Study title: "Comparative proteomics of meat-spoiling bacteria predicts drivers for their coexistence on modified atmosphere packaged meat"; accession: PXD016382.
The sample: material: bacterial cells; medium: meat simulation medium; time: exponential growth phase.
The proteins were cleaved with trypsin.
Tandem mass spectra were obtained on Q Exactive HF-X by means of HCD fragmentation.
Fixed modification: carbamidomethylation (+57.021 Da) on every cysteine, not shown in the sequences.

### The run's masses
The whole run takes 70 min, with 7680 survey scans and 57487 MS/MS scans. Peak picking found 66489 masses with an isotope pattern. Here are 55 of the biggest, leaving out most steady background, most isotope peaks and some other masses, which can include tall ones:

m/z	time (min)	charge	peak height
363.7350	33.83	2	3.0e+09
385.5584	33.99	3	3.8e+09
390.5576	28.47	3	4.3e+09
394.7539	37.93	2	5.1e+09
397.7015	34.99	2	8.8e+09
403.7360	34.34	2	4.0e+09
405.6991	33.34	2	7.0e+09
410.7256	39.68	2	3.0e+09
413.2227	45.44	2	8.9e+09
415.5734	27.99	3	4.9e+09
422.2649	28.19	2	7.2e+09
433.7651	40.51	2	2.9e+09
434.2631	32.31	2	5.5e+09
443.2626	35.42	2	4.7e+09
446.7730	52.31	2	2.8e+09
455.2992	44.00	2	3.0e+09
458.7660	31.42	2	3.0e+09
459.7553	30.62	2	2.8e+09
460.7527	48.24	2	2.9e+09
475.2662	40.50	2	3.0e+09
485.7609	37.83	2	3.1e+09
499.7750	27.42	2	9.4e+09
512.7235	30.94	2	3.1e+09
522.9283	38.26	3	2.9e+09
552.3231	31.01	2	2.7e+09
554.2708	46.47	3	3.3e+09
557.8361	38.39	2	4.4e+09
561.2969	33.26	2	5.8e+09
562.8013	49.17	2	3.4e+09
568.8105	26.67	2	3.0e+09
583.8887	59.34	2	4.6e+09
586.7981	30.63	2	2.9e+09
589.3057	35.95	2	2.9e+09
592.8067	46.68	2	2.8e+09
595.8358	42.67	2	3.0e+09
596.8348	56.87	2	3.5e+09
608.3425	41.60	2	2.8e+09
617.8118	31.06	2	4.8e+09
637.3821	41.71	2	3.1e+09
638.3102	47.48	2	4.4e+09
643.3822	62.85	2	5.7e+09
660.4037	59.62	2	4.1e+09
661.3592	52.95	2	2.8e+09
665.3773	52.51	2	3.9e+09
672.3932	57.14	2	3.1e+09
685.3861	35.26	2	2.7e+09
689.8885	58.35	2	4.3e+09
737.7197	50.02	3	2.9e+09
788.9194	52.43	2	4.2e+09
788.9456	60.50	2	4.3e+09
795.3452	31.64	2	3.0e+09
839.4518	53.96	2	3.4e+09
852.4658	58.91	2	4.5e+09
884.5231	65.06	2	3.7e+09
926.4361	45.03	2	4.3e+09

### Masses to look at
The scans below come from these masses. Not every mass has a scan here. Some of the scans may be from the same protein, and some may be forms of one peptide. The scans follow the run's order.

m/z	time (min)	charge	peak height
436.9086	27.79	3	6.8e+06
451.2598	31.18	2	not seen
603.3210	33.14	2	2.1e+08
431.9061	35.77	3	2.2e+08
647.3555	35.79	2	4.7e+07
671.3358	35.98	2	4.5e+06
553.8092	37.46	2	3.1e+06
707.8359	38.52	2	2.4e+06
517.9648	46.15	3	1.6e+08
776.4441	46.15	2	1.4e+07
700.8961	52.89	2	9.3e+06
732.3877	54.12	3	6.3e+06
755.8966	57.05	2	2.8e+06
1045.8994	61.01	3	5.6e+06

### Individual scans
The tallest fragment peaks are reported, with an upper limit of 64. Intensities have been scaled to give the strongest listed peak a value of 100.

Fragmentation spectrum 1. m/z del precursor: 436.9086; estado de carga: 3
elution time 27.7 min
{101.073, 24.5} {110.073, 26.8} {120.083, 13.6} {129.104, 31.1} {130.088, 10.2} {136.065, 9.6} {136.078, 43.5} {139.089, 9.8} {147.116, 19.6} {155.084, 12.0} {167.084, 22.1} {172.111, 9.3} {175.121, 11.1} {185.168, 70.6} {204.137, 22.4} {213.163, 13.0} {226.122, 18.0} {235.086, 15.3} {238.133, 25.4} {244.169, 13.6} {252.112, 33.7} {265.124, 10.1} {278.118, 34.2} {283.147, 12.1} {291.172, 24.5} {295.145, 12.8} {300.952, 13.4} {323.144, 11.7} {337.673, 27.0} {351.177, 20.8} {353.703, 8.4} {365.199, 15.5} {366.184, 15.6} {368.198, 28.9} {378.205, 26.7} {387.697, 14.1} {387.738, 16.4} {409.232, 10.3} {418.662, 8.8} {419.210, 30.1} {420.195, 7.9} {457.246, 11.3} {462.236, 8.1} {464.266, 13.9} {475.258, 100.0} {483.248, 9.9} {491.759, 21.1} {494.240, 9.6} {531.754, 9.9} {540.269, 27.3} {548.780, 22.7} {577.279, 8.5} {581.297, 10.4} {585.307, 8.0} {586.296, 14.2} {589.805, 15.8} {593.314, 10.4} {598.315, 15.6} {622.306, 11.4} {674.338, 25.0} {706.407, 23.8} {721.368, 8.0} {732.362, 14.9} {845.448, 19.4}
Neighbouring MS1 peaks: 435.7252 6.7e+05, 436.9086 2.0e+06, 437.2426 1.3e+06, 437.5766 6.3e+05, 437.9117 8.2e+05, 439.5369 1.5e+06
Peaks accounted for: 147.116: y1 +K; 204.137: y2 +G; 291.172: y3 +S; 378.205: y4 +S; 475.258: y5 +P; 238.133: y5^2+; 732.362: y7 +EQ; 845.448: y8 +L; 491.759: y9^2+ +H; 548.780: y10^2+ +N; 598.315: y11^2+ +V; 213.163: b2 +LV; 464.266: b4 +NH; 353.703: b6^2+ +LE; 129.104: y1-H2O; 130.088: y1-NH3; 457.246: y5-H2O; 585.307: y6-H2O; 586.296: y6-NH3; 483.248: y9-NH3^2+; 540.269: y10-NH3^2+; 589.805: y11-NH3^2+; 185.168: a2; 226.122: internal QP; 252.112: internal NH; 365.199: internal NHL; 494.240: internal NHLE; 101.073: imm Q; 110.073: imm H
Putative peptide: LVNHLEQPSSGK (prob. 99%)
From: Metal ABC transporter ATP-binding protein (CNY62_08075, A0A1D2LXK7)

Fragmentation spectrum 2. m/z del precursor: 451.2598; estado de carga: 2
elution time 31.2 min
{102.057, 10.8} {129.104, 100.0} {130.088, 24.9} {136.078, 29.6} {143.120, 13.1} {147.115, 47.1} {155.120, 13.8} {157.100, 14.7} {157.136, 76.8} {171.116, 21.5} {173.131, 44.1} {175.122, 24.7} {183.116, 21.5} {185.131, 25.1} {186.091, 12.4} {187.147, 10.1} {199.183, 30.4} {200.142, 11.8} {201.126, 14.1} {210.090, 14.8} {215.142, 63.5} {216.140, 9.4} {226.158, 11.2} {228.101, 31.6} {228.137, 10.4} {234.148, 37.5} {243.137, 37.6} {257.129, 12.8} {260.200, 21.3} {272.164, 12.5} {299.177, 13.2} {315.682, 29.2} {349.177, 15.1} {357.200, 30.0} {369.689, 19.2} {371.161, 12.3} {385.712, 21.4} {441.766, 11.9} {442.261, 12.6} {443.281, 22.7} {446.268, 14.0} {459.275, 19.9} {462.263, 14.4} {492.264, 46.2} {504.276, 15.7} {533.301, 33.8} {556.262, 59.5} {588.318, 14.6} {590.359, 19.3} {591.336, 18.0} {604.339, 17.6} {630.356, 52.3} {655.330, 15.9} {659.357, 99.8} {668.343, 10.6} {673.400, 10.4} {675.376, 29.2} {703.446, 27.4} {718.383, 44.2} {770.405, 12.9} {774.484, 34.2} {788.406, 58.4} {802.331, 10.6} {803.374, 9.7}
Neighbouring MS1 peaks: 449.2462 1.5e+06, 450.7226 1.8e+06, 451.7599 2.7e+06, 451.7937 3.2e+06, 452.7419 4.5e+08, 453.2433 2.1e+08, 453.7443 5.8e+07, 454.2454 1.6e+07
Peaks accounted for: 147.115: y1 +K; 260.200: y2 +I; 446.268: y4 +GE; 533.301: y5 +S; 630.356: y6 +P; 315.682: y6^2+; 171.116: b2 +LG; 272.164: b3 +T; 129.104: y1-H2O; 130.088: y1-NH3; 357.200: y7-H2O^2+; 385.712: y8-H2O^2+; 143.120: a2; 371.161: internal PSGE; 102.057: imm E
Putative peptide: LGTPSGEIK (prob. 99%)
From: Nitroreductase domain-containing protein (CNY62_03280, A0A1D2LPN2)

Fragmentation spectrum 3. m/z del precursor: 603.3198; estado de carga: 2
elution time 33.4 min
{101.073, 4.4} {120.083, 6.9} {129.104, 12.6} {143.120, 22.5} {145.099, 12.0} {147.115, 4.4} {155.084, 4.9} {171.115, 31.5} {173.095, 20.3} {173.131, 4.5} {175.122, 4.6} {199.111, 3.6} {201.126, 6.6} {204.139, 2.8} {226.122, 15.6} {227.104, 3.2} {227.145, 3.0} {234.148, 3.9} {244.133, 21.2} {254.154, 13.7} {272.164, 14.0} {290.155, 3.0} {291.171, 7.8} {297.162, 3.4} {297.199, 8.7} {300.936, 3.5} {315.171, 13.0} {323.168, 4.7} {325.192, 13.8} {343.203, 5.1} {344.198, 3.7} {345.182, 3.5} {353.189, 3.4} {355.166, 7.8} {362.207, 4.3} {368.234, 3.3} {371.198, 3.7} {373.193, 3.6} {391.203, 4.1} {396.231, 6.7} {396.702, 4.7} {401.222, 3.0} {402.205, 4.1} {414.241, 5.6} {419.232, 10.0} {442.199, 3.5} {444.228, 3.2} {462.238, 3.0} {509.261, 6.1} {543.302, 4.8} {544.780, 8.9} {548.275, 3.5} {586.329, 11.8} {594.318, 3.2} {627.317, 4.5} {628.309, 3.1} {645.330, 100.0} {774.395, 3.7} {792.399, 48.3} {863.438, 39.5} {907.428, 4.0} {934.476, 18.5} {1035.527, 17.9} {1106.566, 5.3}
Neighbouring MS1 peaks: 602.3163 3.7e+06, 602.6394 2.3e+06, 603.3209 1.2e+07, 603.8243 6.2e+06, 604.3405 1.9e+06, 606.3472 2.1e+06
Peaks accounted for: 147.115: y1 +K; 204.139: y2 +G; 291.171: y3 +S; 419.232: y4 +Q; 548.275: y5 +E; 645.330: y6 +P; 323.168: y6^2+; 792.399: y7 +F; 396.702: y7^2+; 863.438: y8 +A; 934.476: y9 +A; 1035.527: y10 +T; 1106.566: y11 +A; 171.115: b2 +VA; 272.164: b3 +T; 343.203: b4 +A; 414.241: b5 +A; 129.104: y1-H2O; 401.222: y4-H2O; 402.205: y4-NH3; 627.317: y6-H2O; 628.309: y6-NH3; 774.395: y7-H2O; 509.261: y10-H2O^2+; 544.780: y11-H2O^2+; 254.154: b3-H2O; 325.192: b4-H2O; 396.231: b5-H2O; 543.302: b6-H2O; 143.120: a2; 594.318: p-H2O^2+; 145.099: internal AT-CO; 155.084: internal AT-H2O; 173.095: internal AT; 199.111: internal PE-CO; 226.122: internal ATA-H2O; 227.104: internal PE; 244.133: internal ATA; 290.155: internal AAF; 315.171: internal ATAA; 355.166: internal PEQ; 391.203: internal TAAF; 442.199: internal PEQS; 101.073: imm Q; 120.083: imm F
Putative peptide: VATAAFPEQSGK (prob. 99%)
From: Nitroreductase domain-containing protein (CNY62_03280, A0A1D2LPN2)

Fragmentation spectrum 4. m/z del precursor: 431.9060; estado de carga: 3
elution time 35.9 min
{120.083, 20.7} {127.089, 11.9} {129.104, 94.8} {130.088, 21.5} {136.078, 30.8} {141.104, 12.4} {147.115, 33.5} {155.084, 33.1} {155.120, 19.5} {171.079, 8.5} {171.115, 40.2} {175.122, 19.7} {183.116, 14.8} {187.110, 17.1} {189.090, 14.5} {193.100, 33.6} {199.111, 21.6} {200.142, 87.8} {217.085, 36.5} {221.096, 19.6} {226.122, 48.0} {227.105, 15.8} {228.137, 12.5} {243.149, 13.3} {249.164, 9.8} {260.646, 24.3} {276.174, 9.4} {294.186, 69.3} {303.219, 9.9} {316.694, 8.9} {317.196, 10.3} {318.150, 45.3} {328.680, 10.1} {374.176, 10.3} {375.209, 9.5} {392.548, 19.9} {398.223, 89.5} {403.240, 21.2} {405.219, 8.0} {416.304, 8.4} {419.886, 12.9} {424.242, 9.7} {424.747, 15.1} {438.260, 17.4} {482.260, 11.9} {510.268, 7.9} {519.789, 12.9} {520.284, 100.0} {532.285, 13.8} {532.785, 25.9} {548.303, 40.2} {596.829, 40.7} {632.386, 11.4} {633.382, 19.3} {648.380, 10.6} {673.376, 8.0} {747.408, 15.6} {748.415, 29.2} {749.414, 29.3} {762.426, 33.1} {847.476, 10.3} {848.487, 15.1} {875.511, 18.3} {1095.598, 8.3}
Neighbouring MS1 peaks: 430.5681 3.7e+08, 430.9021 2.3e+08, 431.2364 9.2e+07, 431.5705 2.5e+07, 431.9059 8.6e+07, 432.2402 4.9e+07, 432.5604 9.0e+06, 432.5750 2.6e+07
Peaks accounted for: 147.115: y1 +K; 294.186: y2 +F; 520.284: y4 +PE; 260.646: y4^2+; 648.380: y5 +K; 762.426: y6 +N; 875.511: y7 +I; 438.260: y7^2+; 519.789: y8^2+ +Y; 1095.598: y9 +G; 548.303: y9^2+; 596.829: y10^2+ +P; 398.223: y10^3+; 199.111: b2 +TP; 532.285: b5 +GYI; 129.104: y1-H2O; 130.088: y1-NH3; 276.174: y2-H2O; 405.219: y3-H2O; 171.115: a2; 228.137: a3; 318.150: internal PGY; 374.176: internal PEF; 673.376: internal PGYINK; 120.083: imm F; 136.078: imm Y
Putative peptide: TPGYINKPEFK (prob. 99%)
From: Nitroreductase domain-containing protein (CNY62_03280, A0A1D2LPN2)

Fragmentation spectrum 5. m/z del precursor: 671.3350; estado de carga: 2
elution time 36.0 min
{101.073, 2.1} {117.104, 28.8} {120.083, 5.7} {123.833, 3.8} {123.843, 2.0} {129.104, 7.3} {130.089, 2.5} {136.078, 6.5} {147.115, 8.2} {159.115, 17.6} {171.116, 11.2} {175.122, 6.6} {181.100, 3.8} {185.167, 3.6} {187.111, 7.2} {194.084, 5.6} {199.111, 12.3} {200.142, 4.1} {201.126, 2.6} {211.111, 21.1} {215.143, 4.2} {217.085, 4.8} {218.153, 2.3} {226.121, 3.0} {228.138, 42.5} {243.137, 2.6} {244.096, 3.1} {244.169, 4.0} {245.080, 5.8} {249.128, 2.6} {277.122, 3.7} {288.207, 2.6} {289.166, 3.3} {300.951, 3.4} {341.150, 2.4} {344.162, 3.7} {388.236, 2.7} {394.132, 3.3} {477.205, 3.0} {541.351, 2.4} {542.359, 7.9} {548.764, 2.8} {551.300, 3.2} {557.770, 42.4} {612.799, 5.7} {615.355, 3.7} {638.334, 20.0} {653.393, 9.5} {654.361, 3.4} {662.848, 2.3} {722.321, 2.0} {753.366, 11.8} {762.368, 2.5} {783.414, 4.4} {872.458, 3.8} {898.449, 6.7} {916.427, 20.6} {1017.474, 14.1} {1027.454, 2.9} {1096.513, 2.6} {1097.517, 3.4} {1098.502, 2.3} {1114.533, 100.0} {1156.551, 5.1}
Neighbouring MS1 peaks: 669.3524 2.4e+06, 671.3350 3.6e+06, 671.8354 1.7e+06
Peaks accounted for: 175.122: y1 +R; 289.166: y2 +N; 388.236: y3 +V; 551.300: y4 +Y; 638.334: y5 +S; 753.366: y6 +D; 916.427: y7 +Y; 1017.474: y8 +T; 1114.533: y9 +P; 557.770: y9^2+; 228.138: b2 +VQ; 1096.513: y9-H2O; 548.764: y9-H2O^2+; 612.799: y10-H2O^2+; 211.111: b2-NH3; 200.142: a2; 171.116: internal PT-CO; 181.100: internal PT-H2O; 199.111: internal PT; 226.121: internal QP; 477.205: internal PTYD; 101.073: imm Q; 136.078: imm Y; 1097.517: y9-H2O 13C
Putative peptide: VQPTYDSYVNR (prob. 99%)
From: Metal ABC transporter ATP-binding protein (CNY62_08075, A0A1D2LXK7)

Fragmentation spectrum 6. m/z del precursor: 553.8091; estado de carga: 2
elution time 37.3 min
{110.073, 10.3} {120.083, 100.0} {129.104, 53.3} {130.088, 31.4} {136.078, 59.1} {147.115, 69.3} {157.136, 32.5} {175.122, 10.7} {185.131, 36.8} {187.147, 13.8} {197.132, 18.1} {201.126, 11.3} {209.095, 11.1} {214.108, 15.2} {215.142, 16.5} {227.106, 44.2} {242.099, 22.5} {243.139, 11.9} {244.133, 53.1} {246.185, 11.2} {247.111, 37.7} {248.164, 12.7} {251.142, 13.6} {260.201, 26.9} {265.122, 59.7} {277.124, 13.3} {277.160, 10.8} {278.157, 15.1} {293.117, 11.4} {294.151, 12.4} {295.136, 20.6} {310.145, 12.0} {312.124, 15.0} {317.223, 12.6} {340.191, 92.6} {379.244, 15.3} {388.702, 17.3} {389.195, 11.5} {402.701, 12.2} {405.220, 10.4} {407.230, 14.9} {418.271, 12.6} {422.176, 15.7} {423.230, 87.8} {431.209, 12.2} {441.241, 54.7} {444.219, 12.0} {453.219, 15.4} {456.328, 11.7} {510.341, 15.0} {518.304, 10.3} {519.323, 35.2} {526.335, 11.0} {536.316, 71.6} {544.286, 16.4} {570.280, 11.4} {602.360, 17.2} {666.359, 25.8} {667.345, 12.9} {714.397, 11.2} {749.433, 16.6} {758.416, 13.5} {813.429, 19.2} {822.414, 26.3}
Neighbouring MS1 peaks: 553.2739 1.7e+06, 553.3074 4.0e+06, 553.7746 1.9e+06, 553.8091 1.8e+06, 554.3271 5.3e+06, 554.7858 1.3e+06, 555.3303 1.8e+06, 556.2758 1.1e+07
Peaks accounted for: none
Putative peptide: unassigned

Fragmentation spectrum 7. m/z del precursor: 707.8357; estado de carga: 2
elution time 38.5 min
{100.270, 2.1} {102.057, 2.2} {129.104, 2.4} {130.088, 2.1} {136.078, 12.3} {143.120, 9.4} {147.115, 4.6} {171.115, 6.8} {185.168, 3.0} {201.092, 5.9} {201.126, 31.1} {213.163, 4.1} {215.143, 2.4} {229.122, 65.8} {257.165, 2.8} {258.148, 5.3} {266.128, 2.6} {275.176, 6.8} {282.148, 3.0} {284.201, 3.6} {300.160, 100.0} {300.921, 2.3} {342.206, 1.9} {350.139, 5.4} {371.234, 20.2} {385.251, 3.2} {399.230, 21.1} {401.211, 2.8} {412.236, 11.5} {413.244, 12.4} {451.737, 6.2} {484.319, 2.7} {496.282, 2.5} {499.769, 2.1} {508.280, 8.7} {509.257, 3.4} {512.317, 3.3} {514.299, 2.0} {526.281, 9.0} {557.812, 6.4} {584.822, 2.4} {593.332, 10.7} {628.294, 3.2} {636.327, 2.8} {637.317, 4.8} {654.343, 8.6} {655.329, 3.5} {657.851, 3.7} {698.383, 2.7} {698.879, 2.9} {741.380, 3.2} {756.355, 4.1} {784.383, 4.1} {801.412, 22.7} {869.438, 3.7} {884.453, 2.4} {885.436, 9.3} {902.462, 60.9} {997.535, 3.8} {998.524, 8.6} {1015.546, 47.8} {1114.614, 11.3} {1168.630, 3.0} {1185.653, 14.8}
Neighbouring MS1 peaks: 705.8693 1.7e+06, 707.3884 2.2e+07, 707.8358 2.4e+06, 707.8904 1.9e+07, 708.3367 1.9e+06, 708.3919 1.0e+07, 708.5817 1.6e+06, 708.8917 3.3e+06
Peaks accounted for: none
Putative peptide: no reliable match

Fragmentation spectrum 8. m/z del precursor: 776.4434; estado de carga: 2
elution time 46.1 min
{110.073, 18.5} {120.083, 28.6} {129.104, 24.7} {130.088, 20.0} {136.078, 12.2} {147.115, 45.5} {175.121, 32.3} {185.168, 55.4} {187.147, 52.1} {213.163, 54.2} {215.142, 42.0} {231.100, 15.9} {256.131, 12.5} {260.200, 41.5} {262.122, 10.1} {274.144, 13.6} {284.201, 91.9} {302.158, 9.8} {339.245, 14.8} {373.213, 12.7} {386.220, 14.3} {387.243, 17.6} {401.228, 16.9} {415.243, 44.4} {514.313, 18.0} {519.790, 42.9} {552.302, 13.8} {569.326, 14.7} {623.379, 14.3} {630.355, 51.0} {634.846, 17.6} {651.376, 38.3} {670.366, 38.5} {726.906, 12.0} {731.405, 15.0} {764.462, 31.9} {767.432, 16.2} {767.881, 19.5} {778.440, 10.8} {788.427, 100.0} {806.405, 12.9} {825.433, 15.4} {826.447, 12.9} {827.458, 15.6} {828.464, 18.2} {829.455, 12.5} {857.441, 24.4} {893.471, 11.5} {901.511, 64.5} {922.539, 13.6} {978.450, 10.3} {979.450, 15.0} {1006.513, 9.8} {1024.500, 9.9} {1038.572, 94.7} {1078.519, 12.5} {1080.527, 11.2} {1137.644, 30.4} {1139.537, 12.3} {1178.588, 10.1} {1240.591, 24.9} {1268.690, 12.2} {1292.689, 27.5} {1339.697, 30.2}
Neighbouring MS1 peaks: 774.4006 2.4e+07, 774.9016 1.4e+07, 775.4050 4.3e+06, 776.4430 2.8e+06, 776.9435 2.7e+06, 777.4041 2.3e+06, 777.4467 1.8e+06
Relative to scan 2, this peptide measures about 650.37 Da heavier. Recurring here: scan 2's y1, y2 and y6. Shifted by that mass: that scan's b3 to 922.539 (b9 here).
Peaks accounted for: 147.115: y1 +K; 260.200: y2 +I; 630.355: y6; 731.405: y7 +T; 788.427: y8 +G; 901.511: y9 +L; 1038.572: y10 +H; 519.790: y10^2+; 1137.644: y11 +V; 569.326: y11^2+; 1268.690: y12 +M; 634.846: y12^2+; 670.366: y13^2+ +A; 726.906: y14^2+ +I; 213.163: b2 +VI; 284.201: b3 +A; 415.243: b4 +M; 514.313: b5 +V; 651.376: b6 +H; 764.462: b7 +L; 922.539: b9 +GT; 1292.689: b13; 129.104: y1-H2O; 130.088: y1-NH3; 185.168: a2; 623.379: a6; 767.432: p-H2O^2+; 256.131: internal GTP; 302.158: internal AMV; 110.073: imm H
Putative peptide: VIAMVHLGTPSGEIK (prob. 99%)
From: Nitroreductase domain-containing protein (CNY62_03280, A0A1D2LPN2)
Probable second peptide in the scan: TIVTDMDGTALTSTK/2 at m/z 777.40, with 215.142: b2; 778.440: y8; 893.471: y9; 1139.537: y11; 1240.591: y12

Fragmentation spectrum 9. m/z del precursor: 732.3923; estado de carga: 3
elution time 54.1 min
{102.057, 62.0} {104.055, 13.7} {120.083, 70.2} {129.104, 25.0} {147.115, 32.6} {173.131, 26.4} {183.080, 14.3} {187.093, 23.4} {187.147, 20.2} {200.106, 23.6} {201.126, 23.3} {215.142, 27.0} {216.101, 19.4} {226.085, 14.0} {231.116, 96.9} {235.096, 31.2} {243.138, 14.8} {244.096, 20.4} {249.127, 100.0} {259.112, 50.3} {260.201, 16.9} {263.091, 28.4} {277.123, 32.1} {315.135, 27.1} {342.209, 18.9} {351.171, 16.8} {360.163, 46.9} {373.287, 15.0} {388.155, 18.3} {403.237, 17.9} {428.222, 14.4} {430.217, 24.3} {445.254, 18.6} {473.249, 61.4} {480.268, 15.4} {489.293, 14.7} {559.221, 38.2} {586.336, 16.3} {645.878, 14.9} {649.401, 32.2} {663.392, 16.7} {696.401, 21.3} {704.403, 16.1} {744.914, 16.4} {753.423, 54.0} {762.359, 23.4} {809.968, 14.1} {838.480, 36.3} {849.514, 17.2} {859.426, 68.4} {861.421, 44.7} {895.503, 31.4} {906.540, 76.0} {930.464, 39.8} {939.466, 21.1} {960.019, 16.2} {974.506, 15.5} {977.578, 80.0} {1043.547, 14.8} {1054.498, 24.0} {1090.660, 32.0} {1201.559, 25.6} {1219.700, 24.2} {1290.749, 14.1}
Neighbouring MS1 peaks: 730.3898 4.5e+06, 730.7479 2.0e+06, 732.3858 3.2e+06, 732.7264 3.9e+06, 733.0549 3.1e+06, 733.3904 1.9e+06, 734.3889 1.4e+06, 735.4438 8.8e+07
Peaks accounted for: 147.115: y1 +K; 649.401: y6; 849.514: y8 +SI; 906.540: y9 +G; 977.578: y10 +A; 489.293: y10^2+; 1090.660: y11 +I; 1219.700: y12 +E; 1290.749: y13 +A; 645.878: y13^2+; 696.401: y14^2+ +T; 753.423: y15^2+ +N; 809.968: y16^2+ +L; 838.480: y17^2+ +G; 895.503: y18^2+ +N; 960.019: y19^2+ +E; 277.123: b2 +EF; 129.104: y1-H2O; 744.914: y15-NH3^2+; 259.112: b2-H2O; 388.155: b3-H2O; 559.221: b5-H2O; 1201.559: b11-NH3; 102.057: a1; 249.127: a2; 173.131: internal SI-CO; 201.126: internal SI; 215.142: internal EI-CO; 216.101: internal NT; 226.085: internal EN-H2O; 243.138: internal EI; 244.096: internal EN; 120.083: imm F
Putative peptide: EFENGLNTAEIAGSISSSLKK (prob. 99%)
From: Threonine--tRNA ligase (thrS, A0A2X0S0J4)

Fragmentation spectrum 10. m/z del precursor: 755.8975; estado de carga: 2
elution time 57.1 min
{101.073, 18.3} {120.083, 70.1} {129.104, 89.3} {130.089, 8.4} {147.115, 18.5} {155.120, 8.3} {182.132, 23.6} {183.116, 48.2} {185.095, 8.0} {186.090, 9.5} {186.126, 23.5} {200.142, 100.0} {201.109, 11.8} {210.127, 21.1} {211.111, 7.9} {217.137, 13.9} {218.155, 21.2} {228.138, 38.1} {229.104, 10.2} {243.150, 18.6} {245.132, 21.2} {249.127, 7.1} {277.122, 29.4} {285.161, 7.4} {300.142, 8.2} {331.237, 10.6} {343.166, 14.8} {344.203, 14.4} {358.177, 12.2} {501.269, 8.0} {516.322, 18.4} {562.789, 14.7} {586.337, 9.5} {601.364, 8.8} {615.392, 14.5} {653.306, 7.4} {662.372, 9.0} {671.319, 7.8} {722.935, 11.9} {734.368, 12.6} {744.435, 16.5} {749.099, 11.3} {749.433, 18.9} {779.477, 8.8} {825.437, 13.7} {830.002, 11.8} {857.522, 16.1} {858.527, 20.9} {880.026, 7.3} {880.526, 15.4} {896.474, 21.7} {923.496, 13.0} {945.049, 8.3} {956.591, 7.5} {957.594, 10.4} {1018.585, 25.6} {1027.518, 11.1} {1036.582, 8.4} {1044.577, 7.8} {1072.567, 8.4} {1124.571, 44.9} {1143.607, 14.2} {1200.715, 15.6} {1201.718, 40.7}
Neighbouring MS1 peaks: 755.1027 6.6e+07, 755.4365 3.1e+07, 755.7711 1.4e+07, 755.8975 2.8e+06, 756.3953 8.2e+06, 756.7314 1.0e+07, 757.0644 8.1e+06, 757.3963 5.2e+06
Peaks accounted for: 147.115: y1 +K; 923.496: y8; 1036.582: y9 +L; 343.166: b3 +VDQ; 130.089: y1-NH3; 120.083: imm F
Putative peptide: VDQMLSFVNLTDK as its M+1 isotope (prob. 50%); something else (prob. 50%)
From: Metal ABC transporter ATP-binding protein (CNY62_08075, A0A1D2LXK7), if the peptide is right

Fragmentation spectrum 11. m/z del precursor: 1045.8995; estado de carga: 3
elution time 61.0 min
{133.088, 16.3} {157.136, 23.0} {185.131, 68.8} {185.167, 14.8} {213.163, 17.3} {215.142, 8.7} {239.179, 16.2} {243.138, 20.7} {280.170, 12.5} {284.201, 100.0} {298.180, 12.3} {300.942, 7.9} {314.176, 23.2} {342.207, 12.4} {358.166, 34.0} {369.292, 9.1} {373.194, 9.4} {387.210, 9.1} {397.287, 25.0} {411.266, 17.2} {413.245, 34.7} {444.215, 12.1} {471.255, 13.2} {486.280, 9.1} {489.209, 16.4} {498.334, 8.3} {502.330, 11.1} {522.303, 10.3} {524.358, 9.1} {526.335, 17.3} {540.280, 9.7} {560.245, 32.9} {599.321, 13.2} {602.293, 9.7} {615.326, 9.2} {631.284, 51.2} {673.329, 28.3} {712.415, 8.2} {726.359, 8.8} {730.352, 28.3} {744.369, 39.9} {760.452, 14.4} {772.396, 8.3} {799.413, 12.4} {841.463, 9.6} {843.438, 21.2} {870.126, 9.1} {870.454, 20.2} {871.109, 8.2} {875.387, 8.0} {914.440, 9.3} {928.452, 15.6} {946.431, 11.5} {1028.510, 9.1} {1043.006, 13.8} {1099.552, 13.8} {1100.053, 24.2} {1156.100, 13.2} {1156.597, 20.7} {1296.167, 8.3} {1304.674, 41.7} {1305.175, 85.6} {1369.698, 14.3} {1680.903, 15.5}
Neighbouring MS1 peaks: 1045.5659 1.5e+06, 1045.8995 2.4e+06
Peaks accounted for: 502.330: y4; 1680.903: y15; 1043.006: y18^2+ +CDE; 1099.552: y19^2+ +L; 1156.100: y20^2+ +L; 1304.674: y23^2+ +PTV; 185.131: b2 +AL; 284.201: b3 +V; 397.287: b4 +I; 526.335: b5 +E; 1296.167: y23-NH3^2+; 157.136: a2; 369.292: a4; 498.334: a5; 280.170: internal PTV-H2O; 298.180: internal PTV; 342.207: internal VIE; 358.166: internal LDE; 387.210: internal LLC; 411.266: internal PTVL; 486.280: internal VLLC; 1100.053: y19^2+ 13C; 1156.597: y20^2+ 13C; 1305.175: y23^2+ 13C
Putative peptide: ALVIEPTVLLCDEPTSALDEQHTVEILK as its M+2 isotope (prob. 90%)
From: Metal ABC transporter ATP-binding protein (CNY62_08075, A0A1D2LXK7)

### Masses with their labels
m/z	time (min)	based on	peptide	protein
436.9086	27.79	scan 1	LVNHLEQPSSGK	Metal ABC transporter ATP-binding protein (A0A1D2LXK7)
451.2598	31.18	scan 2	LGTPSGEIK	Nitroreductase domain-containing protein (A0A1D2LPN2)
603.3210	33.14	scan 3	VATAAFPEQSGK	Nitroreductase domain-containing protein (A0A1D2LPN2)
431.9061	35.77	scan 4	TPGYINKPEFK	Nitroreductase domain-containing protein (A0A1D2LPN2)
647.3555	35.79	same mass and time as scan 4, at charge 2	TPGYINKPEFK	Nitroreductase domain-containing protein (A0A1D2LPN2)
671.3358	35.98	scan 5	VQPTYDSYVNR	Metal ABC transporter ATP-binding protein (A0A1D2LXK7)
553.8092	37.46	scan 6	unlabelled	-
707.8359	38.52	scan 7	unlabelled	-
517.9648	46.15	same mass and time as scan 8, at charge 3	VIAMVHLGTPSGEIK	Nitroreductase domain-containing protein (A0A1D2LPN2)
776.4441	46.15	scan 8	VIAMVHLGTPSGEIK	Nitroreductase domain-containing protein (A0A1D2LPN2)
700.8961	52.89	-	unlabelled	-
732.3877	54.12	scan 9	EFENGLNTAEIAGSISSSLKK	thrS
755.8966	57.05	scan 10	VDQMLSFVNLTDK as its M+1 isotope (only a guess)	Metal ABC transporter ATP-binding protein (A0A1D2LXK7), if the peptide is right
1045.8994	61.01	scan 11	ALVIEPTVLLCDEPTSALDEQHTVEILK as its M+2 isotope	Metal ABC transporter ATP-binding protein (A0A1D2LXK7)

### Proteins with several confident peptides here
- Scans 1, 5 and 11: 3 peptides of Metal ABC transporter ATP-binding protein (CNY62_08075, A0A1D2LXK7). These scans cover residues 50-61, 151-178 and 227-237 of its 244 residues. Scan 10 may belong here too.
- Scans 2, 3, 4 and 8: 4 peptides of Nitroreductase domain-containing protein (CNY62_03280, A0A1D2LPN2). These scans cover residues 61-72, 126-136 and 147-161 of its 178 residues.